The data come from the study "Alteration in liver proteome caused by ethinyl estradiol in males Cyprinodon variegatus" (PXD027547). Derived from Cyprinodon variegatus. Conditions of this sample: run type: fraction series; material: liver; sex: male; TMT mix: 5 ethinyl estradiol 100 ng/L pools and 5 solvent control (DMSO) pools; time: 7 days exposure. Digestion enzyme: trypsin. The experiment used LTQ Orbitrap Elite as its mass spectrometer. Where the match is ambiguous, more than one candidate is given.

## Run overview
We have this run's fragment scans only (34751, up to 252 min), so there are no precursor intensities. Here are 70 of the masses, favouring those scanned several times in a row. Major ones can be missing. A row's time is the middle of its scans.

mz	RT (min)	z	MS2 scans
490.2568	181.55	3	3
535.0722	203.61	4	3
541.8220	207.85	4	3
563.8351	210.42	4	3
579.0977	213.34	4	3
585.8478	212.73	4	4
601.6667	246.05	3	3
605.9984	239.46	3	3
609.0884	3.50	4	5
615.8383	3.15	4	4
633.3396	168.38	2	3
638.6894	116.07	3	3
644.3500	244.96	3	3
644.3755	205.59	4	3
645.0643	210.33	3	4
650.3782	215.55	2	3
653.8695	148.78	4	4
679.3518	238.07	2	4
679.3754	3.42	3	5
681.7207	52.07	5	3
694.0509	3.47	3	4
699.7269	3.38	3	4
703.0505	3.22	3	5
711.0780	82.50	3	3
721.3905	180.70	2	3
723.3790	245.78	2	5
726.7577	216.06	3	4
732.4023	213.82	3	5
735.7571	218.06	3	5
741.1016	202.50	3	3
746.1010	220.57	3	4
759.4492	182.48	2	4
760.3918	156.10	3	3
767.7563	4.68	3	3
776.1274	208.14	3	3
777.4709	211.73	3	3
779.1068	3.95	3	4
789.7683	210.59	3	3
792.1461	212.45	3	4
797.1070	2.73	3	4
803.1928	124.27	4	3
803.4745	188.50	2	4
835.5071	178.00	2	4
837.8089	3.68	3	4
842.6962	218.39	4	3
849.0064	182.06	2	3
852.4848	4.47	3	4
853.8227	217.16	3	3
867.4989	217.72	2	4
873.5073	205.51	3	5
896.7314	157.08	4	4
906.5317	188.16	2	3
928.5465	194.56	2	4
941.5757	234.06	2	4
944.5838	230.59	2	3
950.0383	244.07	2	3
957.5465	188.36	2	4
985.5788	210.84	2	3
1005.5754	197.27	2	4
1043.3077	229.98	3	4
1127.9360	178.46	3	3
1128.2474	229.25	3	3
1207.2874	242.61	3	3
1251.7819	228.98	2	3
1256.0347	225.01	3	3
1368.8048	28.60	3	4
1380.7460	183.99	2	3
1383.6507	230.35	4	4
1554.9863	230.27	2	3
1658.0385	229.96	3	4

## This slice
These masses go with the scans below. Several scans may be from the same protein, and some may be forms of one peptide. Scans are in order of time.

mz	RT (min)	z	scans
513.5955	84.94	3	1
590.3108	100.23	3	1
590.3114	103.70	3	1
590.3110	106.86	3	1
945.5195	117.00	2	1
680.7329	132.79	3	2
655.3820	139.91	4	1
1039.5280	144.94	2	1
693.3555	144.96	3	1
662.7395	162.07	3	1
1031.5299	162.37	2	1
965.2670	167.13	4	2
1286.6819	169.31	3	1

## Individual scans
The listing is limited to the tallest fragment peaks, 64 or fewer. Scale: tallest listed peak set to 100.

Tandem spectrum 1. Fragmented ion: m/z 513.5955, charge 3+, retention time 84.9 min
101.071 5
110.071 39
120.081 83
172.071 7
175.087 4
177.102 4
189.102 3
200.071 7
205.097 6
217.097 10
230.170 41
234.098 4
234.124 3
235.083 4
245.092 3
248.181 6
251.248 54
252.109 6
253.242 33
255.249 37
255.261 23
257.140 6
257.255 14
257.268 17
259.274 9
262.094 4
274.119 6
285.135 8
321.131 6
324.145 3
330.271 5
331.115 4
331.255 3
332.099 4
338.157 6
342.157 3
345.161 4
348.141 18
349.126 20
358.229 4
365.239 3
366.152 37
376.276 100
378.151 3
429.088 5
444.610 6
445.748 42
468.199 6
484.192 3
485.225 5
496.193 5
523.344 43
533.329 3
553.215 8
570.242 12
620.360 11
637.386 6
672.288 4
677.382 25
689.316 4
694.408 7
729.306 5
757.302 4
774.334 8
Best hit: NNHFGFGAGNFK(+229.16) (0.95)
Protein: 4-hydroxyphenylpyruvate dioxygenase (A0A3Q2E635)
Peak labels: 376.28 = y1 | 523.34 = y2 | 637.39 = y3 | 694.41 = y4 | 366.15 = b3 | 570.24 = b5 | 774.33 = b7 | 620.36 = y3-NH3 | 677.38 = y4-NH3 | 348.14 = b3-H2O | 349.13 = b3-NH3 | 496.19 = b4-NH3 | 553.22 = b5-NH3 | 757.30 = b7-NH3 | 338.16 = a3 | 172.07 = int(GN) | 177.10 = int(FG-CO) | 205.10 = int(FG) | 252.11 = int(NH) | 257.14 = int(HF-CO) | 285.14 = int(HF) | 342.16 = int(HFG) | 110.07 = immonium H | 120.08 = immonium F | 230.17 = cleaved tag

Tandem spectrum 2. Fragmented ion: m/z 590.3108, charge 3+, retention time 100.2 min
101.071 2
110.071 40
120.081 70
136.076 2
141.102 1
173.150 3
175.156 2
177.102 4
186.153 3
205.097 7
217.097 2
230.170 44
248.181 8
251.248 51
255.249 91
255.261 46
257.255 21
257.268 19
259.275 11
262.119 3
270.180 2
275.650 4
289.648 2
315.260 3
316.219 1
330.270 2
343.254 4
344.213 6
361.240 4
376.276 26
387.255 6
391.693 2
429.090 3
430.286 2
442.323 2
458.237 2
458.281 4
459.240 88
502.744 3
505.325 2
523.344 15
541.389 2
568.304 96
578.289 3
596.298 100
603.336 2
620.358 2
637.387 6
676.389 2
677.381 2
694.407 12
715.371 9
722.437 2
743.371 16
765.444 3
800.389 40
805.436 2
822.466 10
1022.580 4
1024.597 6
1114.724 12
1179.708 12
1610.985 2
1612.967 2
Against scan 1, the neutral mass is about 230.15 Da heavier. Recurring here: that scan's y1, y2, y3 and y4. Shifted by that mass: that scan's b3 to 596.30, b5 to 800.39.
Best hit: (+229.16)-NN(+0.98)HFGFGAGNFK(+229.16) (0.98)
Protein: 4-hydroxyphenylpyruvate dioxygenase (A0A3Q2E635)
Peak labels: 376.28 = y1 | 523.34 = y2 | 637.39 = y3 | 694.41 = y4 | 765.44 = y5 | 822.47 = y6 | 344.21 = b1 | 459.24 = b2 | 596.30 = b3 | 743.37 = b4 | 800.39 = b5 | 502.74 = b7++ | 620.36 = y3-NH3 | 677.38 = y4-NH3 | 805.44 = y6-NH3 | 578.29 = b3-H2O | 289.65 = b3-H2O++ | 391.69 = b5-H2O++ | 316.22 = a1 | 568.30 = a3 | 715.37 = a4 | 177.10 = int(FG-CO) | 205.10 = int(FG) | 262.12 = int(NF) | 110.07 = immonium H | 120.08 = immonium F | 230.17 = cleaved tag

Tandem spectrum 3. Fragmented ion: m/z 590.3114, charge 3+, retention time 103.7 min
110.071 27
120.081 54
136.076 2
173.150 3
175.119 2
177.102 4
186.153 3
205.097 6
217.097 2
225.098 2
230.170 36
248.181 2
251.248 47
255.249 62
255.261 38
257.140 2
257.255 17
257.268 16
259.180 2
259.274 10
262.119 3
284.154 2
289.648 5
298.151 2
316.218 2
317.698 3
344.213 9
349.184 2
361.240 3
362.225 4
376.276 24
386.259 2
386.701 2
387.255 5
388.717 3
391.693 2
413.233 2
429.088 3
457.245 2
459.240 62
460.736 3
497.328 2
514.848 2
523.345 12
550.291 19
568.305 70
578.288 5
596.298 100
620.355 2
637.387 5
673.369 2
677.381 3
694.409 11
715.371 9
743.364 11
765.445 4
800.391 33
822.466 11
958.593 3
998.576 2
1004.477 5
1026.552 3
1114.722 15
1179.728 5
The same precursor as scan 2, but 3 min later. Recurring here: scan 2's b4, b5, y1, y2, y3, y4, y5 and y6.
Best hit: (+229.16)-NN(+0.98)HFGFGAGNFK(+229.16) (0.98)
Protein: 4-hydroxyphenylpyruvate dioxygenase (A0A3Q2E635)
Peak labels: 376.28 = y1 | 523.35 = y2 | 637.39 = y3 | 694.41 = y4 | 765.45 = y5 | 822.47 = y6 | 1026.55 = y8 | 344.21 = b1 | 459.24 = b2 | 596.30 = b3 | 743.36 = b4 | 800.39 = b5 | 1004.48 = b7 | 620.36 = y3-NH3 | 677.38 = y4-NH3 | 578.29 = b3-H2O | 289.65 = b3-H2O++ | 391.69 = b5-H2O++ | 316.22 = a1 | 568.31 = a3 | 715.37 = a4 | 177.10 = int(FG-CO) | 205.10 = int(FG) | 262.12 = int(NF) | 110.07 = immonium H | 120.08 = immonium F | 230.17 = cleaved tag

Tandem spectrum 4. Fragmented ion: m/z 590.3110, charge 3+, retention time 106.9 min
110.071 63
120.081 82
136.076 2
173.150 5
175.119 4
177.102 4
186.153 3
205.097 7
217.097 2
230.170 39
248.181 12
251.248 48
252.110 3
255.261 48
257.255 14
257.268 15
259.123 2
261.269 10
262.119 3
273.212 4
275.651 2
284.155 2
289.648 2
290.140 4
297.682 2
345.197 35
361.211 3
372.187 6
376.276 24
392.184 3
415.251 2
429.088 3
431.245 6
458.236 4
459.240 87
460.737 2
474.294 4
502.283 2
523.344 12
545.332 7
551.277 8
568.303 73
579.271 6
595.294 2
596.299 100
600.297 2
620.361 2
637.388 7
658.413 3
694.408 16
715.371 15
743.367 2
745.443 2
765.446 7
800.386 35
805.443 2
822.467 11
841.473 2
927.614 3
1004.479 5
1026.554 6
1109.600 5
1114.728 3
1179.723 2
Same precursor as scan 2, but 7 min later. A modification may sit on another residue here, which would move the fragments between the two sites. Recurring here: that scan's b4, b5, y1, y2, y3, y4, y5 and y6.
Best hit: (+229.16)-N(+0.98)NHFGFGAGNFK(+229.16) (0.95)
Protein: 4-hydroxyphenylpyruvate dioxygenase (A0A3Q2E635)
Peak labels: 376.28 = y1 | 523.34 = y2 | 637.39 = y3 | 694.41 = y4 | 765.45 = y5 | 822.47 = y6 | 1026.55 = y8 | 345.20 = b1 | 459.24 = b2 | 596.30 = b3 | 743.37 = b4 | 372.19 = b4++ | 800.39 = b5 | 1004.48 = b7 | 620.36 = y3-NH3 | 805.44 = y6-NH3 | 579.27 = b3-NH3 | 289.65 = b3-H2O++ | 290.14 = b3-NH3++ | 392.18 = b5-NH3++ | 431.25 = a2 | 568.30 = a3 | 715.37 = a4 | 177.10 = int(FG-CO) | 205.10 = int(FG) | 252.11 = int(NH) | 262.12 = int(NF) | 110.07 = immonium H | 120.08 = immonium F | 230.17 = cleaved tag

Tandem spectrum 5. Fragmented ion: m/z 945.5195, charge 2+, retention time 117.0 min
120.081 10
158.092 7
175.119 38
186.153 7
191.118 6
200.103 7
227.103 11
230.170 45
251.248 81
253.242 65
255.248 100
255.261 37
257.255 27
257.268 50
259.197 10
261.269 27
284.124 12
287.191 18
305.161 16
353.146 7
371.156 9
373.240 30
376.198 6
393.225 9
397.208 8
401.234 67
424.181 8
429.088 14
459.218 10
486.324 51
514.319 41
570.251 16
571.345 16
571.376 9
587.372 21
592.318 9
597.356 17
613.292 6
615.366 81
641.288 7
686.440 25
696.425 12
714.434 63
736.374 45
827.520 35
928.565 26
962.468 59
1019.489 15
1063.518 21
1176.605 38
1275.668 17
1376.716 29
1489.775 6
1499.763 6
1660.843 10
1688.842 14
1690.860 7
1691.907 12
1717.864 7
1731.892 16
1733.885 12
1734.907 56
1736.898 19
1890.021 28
Best hit: (+229.16)-GNLTVITPEGSAQAFR (0.99)
Protein: 4-hydroxyphenylpyruvate dioxygenase (A0A3Q2E635)
Peak labels: 175.12 = y1 | 393.23 = y3 | 592.32 = y5 | 736.37 = y7 | 962.47 = y9 | 1063.52 = y10 | 1176.61 = y11 | 1275.67 = y12 | 1376.72 = y13 | 287.19 = b1 | 401.23 = b2 | 514.32 = b3 | 615.37 = b4 | 714.43 = b5 | 827.52 = b6 | 928.57 = b7 | 158.09 = y1-NH3 | 305.16 = y2-NH3 | 376.20 = y3-NH3 | 597.36 = b4-H2O | 696.43 = b5-H2O | 259.20 = a1 | 373.24 = a2 | 486.32 = a3 | 587.37 = a4 | 686.44 = a5 | 1890.02 = p | 200.10 = int(AQ) | 227.10 = int(PE) | 284.12 = int(PEG) | 371.16 = int(PEGS) | 570.25 = int(PEGSAQ) | 120.08 = immonium F | 230.17 = cleaved tag

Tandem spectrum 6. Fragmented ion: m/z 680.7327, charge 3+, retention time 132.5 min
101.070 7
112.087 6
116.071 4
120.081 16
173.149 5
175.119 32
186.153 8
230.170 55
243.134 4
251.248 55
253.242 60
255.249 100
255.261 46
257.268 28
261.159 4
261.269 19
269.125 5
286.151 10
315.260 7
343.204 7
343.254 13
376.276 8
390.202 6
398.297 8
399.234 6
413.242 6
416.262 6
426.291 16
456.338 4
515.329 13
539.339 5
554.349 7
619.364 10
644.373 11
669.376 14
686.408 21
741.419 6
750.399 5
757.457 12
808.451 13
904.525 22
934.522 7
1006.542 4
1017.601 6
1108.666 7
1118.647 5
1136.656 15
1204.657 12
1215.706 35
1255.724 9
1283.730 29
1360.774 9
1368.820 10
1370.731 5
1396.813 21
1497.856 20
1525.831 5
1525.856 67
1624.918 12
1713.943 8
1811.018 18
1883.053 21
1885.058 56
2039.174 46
Best hit: (+229.16)-PVQDRPTLFLEVIQR (0.99)
Protein: 4-hydroxyphenylpyruvate dioxygenase (A0A3Q2E635)
Peak labels: 175.12 = y1 | 416.26 = y3 | 515.33 = y4 | 644.37 = y5 | 757.46 = y6 | 904.53 = y7 | 1017.60 = y8 | 1118.65 = y9 | 1215.71 = y10 | 686.41 = y11++ | 426.29 = b2 | 554.35 = b3 | 669.38 = b4 | 413.24 = b5++ | 1136.66 = b8 | 1283.73 = b9 | 1396.81 = b10 | 1525.86 = b11 | 1624.92 = b12 | 286.15 = y2-NH3 | 399.23 = y3-NH3 | 808.45 = b5-NH3 | 1006.54 = b7-NH3 | 398.30 = a2 | 1108.67 = a8 | 1368.82 = a10 | 1497.86 = a11 | 390.20 = int(FLE) | 101.07 = immonium Q | 112.09 = immonium R-NH3 | 120.08 = immonium F | 230.17 = cleaved tag

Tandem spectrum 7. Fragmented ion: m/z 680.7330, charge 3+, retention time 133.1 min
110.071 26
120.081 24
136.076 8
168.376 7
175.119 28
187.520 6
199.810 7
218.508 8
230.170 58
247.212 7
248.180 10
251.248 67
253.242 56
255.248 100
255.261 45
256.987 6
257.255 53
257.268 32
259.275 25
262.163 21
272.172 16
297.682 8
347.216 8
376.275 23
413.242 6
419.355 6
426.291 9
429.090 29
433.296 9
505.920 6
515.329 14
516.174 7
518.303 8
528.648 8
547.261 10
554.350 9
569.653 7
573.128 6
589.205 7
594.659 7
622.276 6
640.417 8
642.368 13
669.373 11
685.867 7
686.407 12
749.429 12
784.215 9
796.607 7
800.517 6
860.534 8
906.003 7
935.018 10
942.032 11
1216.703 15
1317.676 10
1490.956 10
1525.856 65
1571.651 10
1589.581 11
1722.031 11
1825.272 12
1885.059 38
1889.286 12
The same precursor as scan 6. Shared peaks include scan 6's b2, b3, b4, b5++, b11, y1, y4 and y11++.
Best hit: (+229.16)-PVQDRPTLFLEVIQR (0.99)
Protein: 4-hydroxyphenylpyruvate dioxygenase (A0A3Q2E635)
Peak labels: 175.12 = y1 | 515.33 = y4 | 686.41 = y11++ | 426.29 = b2 | 554.35 = b3 | 669.37 = b4 | 413.24 = b5++ | 642.37 = b9++ | 1525.86 = b11 | 120.08 = immonium F | 230.17 = cleaved tag

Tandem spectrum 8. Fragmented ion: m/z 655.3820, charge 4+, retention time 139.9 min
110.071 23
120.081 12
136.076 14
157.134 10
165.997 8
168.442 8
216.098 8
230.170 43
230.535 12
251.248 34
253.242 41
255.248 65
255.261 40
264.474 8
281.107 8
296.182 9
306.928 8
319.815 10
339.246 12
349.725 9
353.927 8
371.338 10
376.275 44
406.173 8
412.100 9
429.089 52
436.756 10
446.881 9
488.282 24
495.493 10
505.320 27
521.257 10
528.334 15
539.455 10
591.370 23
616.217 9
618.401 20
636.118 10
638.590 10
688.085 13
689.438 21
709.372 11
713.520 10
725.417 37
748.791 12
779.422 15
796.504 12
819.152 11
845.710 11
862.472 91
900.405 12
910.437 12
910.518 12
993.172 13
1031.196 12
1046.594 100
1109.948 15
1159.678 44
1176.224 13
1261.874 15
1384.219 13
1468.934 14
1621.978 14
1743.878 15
Best hit: (+229.16)-GGPGVQHIALNTSNIIQAIEK(+229.16) (0.90)
Protein: 4-hydroxyphenylpyruvate dioxygenase (A0A3Q2E635)
Peak labels: 376.28 = y1 | 505.32 = y2 | 618.40 = y3 | 689.44 = y4 | 725.42 = b6 | 862.47 = b7 | 488.28 = b8++ | 1046.59 = b9 | 1159.68 = b10 | 779.42 = b14-H2O++ | 110.07 = immonium H | 230.17 = cleaved tag

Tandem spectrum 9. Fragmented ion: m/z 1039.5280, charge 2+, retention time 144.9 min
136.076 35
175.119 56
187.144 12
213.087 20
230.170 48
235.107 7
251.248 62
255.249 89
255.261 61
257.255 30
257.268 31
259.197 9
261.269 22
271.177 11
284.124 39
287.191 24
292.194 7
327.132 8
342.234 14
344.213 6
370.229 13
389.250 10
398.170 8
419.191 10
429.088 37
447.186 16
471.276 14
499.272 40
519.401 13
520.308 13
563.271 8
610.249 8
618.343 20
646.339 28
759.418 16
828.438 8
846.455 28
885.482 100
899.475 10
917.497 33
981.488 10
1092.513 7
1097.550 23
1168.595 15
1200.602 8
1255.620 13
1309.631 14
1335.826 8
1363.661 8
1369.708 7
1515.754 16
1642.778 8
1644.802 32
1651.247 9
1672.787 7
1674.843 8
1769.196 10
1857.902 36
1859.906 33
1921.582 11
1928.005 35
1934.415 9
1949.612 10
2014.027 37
Best hit: (+229.16)-GM(+15.99)EFLSAPDAYYVTLR (0.99)
Protein: 4-hydroxyphenylpyruvate dioxygenase (A0A3Q2E635)
Peak labels: 175.12 = y1 | 389.25 = y3 | 885.48 = y7 | 1097.55 = y9 | 1168.60 = y10 | 1255.62 = y11 | 1515.75 = y13 | 1644.80 = y14 | 287.19 = b1 | 563.27 = b3 | 981.49 = b7 | 271.18 = y2-NH3 | 370.23 = b2-CH4SO | 499.27 = b3-CH4SO | 646.34 = b4-CH4SO | 759.42 = b5-CH4SO | 846.46 = b6-CH4SO | 1200.60 = b10-CH4SO | 1363.66 = b11-CH4SO | 259.20 = a1 | 284.12 = int(APD) | 398.17 = int(AYY) | 447.19 = int(PDAY) | 610.25 = int(PDAYY) | 136.08 = immonium Y | 230.17 = cleaved tag

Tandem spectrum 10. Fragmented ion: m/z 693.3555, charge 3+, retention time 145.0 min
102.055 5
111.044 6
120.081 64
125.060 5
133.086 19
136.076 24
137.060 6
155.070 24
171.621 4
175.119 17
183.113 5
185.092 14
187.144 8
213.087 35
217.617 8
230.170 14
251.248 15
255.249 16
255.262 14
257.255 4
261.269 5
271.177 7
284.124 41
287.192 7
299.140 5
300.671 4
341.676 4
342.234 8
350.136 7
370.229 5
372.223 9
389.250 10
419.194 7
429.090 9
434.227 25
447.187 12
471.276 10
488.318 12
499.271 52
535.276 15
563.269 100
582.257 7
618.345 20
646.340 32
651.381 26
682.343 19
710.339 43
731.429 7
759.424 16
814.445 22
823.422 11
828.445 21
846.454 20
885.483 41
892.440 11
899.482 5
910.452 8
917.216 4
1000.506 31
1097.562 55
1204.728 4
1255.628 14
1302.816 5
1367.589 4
The same neutral mass as scan 9, in a different charge state and at about the same time. Recurring here: that scan's b1, b3, y1, y3, y7, y9 and y11.
Best hit: (+229.16)-GM(+15.99)EFLSAPDAYYVTLR (0.99)
Protein: 4-hydroxyphenylpyruvate dioxygenase (A0A3Q2E635)
Peak labels: 175.12 = y1 | 389.25 = y3 | 488.32 = y4 | 651.38 = y5 | 814.45 = y6 | 885.48 = y7 | 1000.51 = y8 | 1097.56 = y9 | 1255.63 = y11 | 287.19 = b1 | 434.23 = b2 | 563.27 = b3 | 710.34 = b4 | 823.42 = b5 | 910.45 = b6 | 271.18 = y2-NH3 | 372.22 = y3-NH3 | 370.23 = b2-CH4SO | 499.27 = b3-CH4SO | 646.34 = b4-CH4SO | 759.42 = b5-CH4SO | 846.45 = b6-CH4SO | 892.44 = b6-H2O | 535.28 = a3 | 682.34 = a4 | 185.09 = int(PD-CO) | 213.09 = int(PD) | 284.12 = int(APD) | 350.14 = int(DAY) | 447.19 = int(PDAY) | 102.06 = immonium E | 120.08 = immonium F | 136.08 = immonium Y | 230.17 = cleaved tag

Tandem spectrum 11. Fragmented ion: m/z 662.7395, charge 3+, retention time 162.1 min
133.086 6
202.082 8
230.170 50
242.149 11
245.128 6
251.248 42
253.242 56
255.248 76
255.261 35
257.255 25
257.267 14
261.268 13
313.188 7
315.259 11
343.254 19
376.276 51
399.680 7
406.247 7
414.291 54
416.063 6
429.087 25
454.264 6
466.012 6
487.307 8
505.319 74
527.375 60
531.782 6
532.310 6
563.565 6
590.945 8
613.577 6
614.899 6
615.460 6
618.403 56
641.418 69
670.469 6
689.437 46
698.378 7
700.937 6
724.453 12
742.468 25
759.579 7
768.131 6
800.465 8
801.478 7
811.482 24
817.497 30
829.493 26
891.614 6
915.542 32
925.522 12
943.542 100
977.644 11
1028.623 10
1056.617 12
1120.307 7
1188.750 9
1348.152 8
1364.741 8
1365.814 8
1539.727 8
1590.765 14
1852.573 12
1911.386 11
Relative to scan 8, this peptide measures about 632.30 Da lighter. Shared peaks include scan 8's y1, y2, y3 and y4. Shifted by that mass: that scan's b9 to 414.29 (b2 here), b10 to 527.38 (b3 here).
Best hit: (+229.16)-IALNTSNIIQAIEK(+229.16) (0.99)
Protein: 4-hydroxyphenylpyruvate dioxygenase (A0A3Q2E635)
Peak labels: 376.28 = y1 | 505.32 = y2 | 618.40 = y3 | 689.44 = y4 | 817.50 = y5 | 343.25 = b1 | 414.29 = b2 | 527.38 = b3 | 641.42 = b4 | 742.47 = b5 | 829.49 = b6 | 943.54 = b7 | 1056.62 = b8 | 487.31 = y2-H2O | 800.47 = y5-NH3 | 724.45 = b5-H2O | 811.48 = b6-H2O | 925.52 = b7-H2O | 315.26 = a1 | 915.54 = a7 | 1028.62 = a8 | 202.08 = int(SN) | 242.15 = int(IQ) | 313.19 = int(IQA) | 230.17 = cleaved tag

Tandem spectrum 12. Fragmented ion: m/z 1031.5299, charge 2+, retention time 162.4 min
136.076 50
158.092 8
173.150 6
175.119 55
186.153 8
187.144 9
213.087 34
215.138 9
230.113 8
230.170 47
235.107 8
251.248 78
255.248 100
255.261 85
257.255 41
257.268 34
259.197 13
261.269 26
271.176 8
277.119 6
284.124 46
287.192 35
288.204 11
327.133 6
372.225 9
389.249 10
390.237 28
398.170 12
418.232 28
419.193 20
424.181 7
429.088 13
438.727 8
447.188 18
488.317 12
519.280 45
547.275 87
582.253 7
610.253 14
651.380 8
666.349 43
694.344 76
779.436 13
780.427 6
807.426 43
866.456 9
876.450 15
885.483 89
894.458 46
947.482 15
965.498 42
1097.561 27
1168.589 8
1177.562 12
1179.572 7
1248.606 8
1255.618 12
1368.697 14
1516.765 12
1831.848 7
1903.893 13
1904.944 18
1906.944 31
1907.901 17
Relative to scan 9, the neutral mass is about 16.00 Da lighter. Shared peaks include that scan's b1, y1, y3, y7, y9, y10 and y11. Shifted by that mass: that scan's b3 to 547.28, b7 to 965.50.
Best hit: (+229.16)-GMEFLSAPDAYYVTLR (0.99)
Protein: 4-hydroxyphenylpyruvate dioxygenase (A0A3Q2E635)
Peak labels: 175.12 = y1 | 288.20 = y2 | 389.25 = y3 | 488.32 = y4 | 651.38 = y5 | 885.48 = y7 | 1097.56 = y9 | 1168.59 = y10 | 1255.62 = y11 | 1368.70 = y12 | 287.19 = b1 | 418.23 = b2 | 547.28 = b3 | 694.34 = b4 | 807.43 = b5 | 894.46 = b6 | 965.50 = b7 | 1177.56 = b9 | 1248.61 = b10 | 158.09 = y1-NH3 | 271.18 = y2-NH3 | 372.23 = y3-NH3 | 876.45 = b6-H2O | 947.48 = b7-H2O | 259.20 = a1 | 390.24 = a2 | 519.28 = a3 | 666.35 = a4 | 779.44 = a5 | 187.14 = int(TL-CO) | 213.09 = int(PD) | 215.14 = int(TL) | 235.11 = int(AY) | 277.12 = int(EF) | 284.12 = int(APD) | 327.13 = int(YY) | 398.17 = int(AYY) | 447.19 = int(PDAY) | 610.25 = int(PDAYY) | 136.08 = immonium Y | 230.17 = cleaved tag

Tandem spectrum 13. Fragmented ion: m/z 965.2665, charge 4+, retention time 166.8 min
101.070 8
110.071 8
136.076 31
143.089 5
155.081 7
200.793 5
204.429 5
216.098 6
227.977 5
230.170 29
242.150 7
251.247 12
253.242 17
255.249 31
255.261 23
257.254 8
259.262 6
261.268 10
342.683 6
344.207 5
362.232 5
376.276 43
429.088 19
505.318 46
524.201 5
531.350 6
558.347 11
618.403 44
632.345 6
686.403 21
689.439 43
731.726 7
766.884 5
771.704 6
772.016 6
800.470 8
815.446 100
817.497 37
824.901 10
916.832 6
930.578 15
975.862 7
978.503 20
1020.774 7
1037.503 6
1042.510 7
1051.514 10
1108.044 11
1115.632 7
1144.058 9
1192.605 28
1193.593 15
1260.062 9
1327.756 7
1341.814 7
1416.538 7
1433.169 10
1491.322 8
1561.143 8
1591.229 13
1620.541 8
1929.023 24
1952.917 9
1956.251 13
Relative to scan 8, the neutral mass is about 1239.54 Da heavier. Recurring here: scan 8's y1, y2, y3 and y4. Moved by the same mass, divided by the ion's charge: that scan's b8++ to 1108.04 (b18++ here).
Best hit: (+229.16)-SQIQEYVDYNGGPGVQHIALNTSNIIQAIEK(+229.16) (0.90)
Protein: 4-hydroxyphenylpyruvate dioxygenase (A0A3Q2E635)
Peak labels: 376.28 = y1 | 505.32 = y2 | 618.40 = y3 | 689.44 = y4 | 817.50 = y5 | 930.58 = y6 | 558.35 = b3 | 686.40 = b4 | 815.45 = b5 | 978.50 = b6 | 1192.61 = b8 | 1051.51 = b17++ | 1108.04 = b18++ | 800.47 = y5-NH3 | 1042.51 = b17-H2O++ | 155.08 = int(GP) | 216.10 = int(NT) | 242.15 = int(QI) | 101.07 = immonium Q | 110.07 = immonium H | 136.08 = immonium Y | 230.17 = cleaved tag

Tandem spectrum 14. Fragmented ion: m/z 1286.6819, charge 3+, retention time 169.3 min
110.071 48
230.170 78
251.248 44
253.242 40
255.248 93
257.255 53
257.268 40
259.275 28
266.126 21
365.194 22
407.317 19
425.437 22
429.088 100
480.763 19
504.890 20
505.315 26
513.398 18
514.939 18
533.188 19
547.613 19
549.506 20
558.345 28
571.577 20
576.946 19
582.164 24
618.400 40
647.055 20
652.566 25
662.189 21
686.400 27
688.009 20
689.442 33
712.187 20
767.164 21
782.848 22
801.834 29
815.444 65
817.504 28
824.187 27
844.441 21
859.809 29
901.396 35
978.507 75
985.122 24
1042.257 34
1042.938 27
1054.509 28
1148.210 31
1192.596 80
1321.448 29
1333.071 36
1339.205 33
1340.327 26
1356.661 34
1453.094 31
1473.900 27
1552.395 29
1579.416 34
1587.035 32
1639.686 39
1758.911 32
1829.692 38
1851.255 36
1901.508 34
Same neutral mass as scan 13, at another charge, but 2 min later. The peaks in common include scan 13's b4, b5, b6, b8, y2, y3, y4 and y5.
Best hit: (+229.16)-SQIQEYVDYNGGPGVQHIALNTSNIIQAIEK(+229.16) (0.90)
Protein: 4-hydroxyphenylpyruvate dioxygenase (A0A3Q2E635)
Peak labels: 505.32 = y2 | 618.40 = y3 | 689.44 = y4 | 817.50 = y5 | 558.35 = b3 | 686.40 = b4 | 815.44 = b5 | 978.51 = b6 | 1192.60 = b8 | 365.19 = int(VQH) | 110.07 = immonium H | 230.17 = cleaved tag

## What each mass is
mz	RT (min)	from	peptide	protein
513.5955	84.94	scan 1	NNHFGFGAGNFK(+229.16)	4-hydroxyphenylpyruvate dioxygenase (A0A3Q2E635)
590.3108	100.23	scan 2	(+229.16)-NN(+0.98)HFGFGAGNFK(+229.16)	4-hydroxyphenylpyruvate dioxygenase (A0A3Q2E635)
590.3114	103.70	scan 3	(+229.16)-NN(+0.98)HFGFGAGNFK(+229.16)	4-hydroxyphenylpyruvate dioxygenase (A0A3Q2E635)
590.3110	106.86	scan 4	(+229.16)-N(+0.98)NHFGFGAGNFK(+229.16)	4-hydroxyphenylpyruvate dioxygenase (A0A3Q2E635)
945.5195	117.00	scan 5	(+229.16)-GNLTVITPEGSAQAFR	4-hydroxyphenylpyruvate dioxygenase (A0A3Q2E635)
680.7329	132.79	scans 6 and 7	(+229.16)-PVQDRPTLFLEVIQR	4-hydroxyphenylpyruvate dioxygenase (A0A3Q2E635)
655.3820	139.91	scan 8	(+229.16)-GGPGVQHIALNTSNIIQAIEK(+229.16)	4-hydroxyphenylpyruvate dioxygenase (A0A3Q2E635)
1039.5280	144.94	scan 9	(+229.16)-GM(+15.99)EFLSAPDAYYVTLR	4-hydroxyphenylpyruvate dioxygenase (A0A3Q2E635)
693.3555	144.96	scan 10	(+229.16)-GM(+15.99)EFLSAPDAYYVTLR	4-hydroxyphenylpyruvate dioxygenase (A0A3Q2E635)
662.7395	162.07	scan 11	(+229.16)-IALNTSNIIQAIEK(+229.16)	4-hydroxyphenylpyruvate dioxygenase (A0A3Q2E635)
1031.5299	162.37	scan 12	(+229.16)-GMEFLSAPDAYYVTLR	4-hydroxyphenylpyruvate dioxygenase (A0A3Q2E635)
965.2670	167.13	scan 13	(+229.16)-SQIQEYVDYNGGPGVQHIALNTSNIIQAIEK(+229.16)	4-hydroxyphenylpyruvate dioxygenase (A0A3Q2E635)
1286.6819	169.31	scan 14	(+229.16)-SQIQEYVDYNGGPGVQHIALNTSNIIQAIEK(+229.16)	4-hydroxyphenylpyruvate dioxygenase (A0A3Q2E635)

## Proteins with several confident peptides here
- Scans 1, 2, 3, 4, 5, 6, 7, 8, 9, 10, 11, 12, 13 and 14: 7 peptides of 4-hydroxyphenylpyruvate dioxygenase (A0A3Q2E635). These scans cover residues 251-281, 286-301, 340-366 and 380-395 of its 395 residues.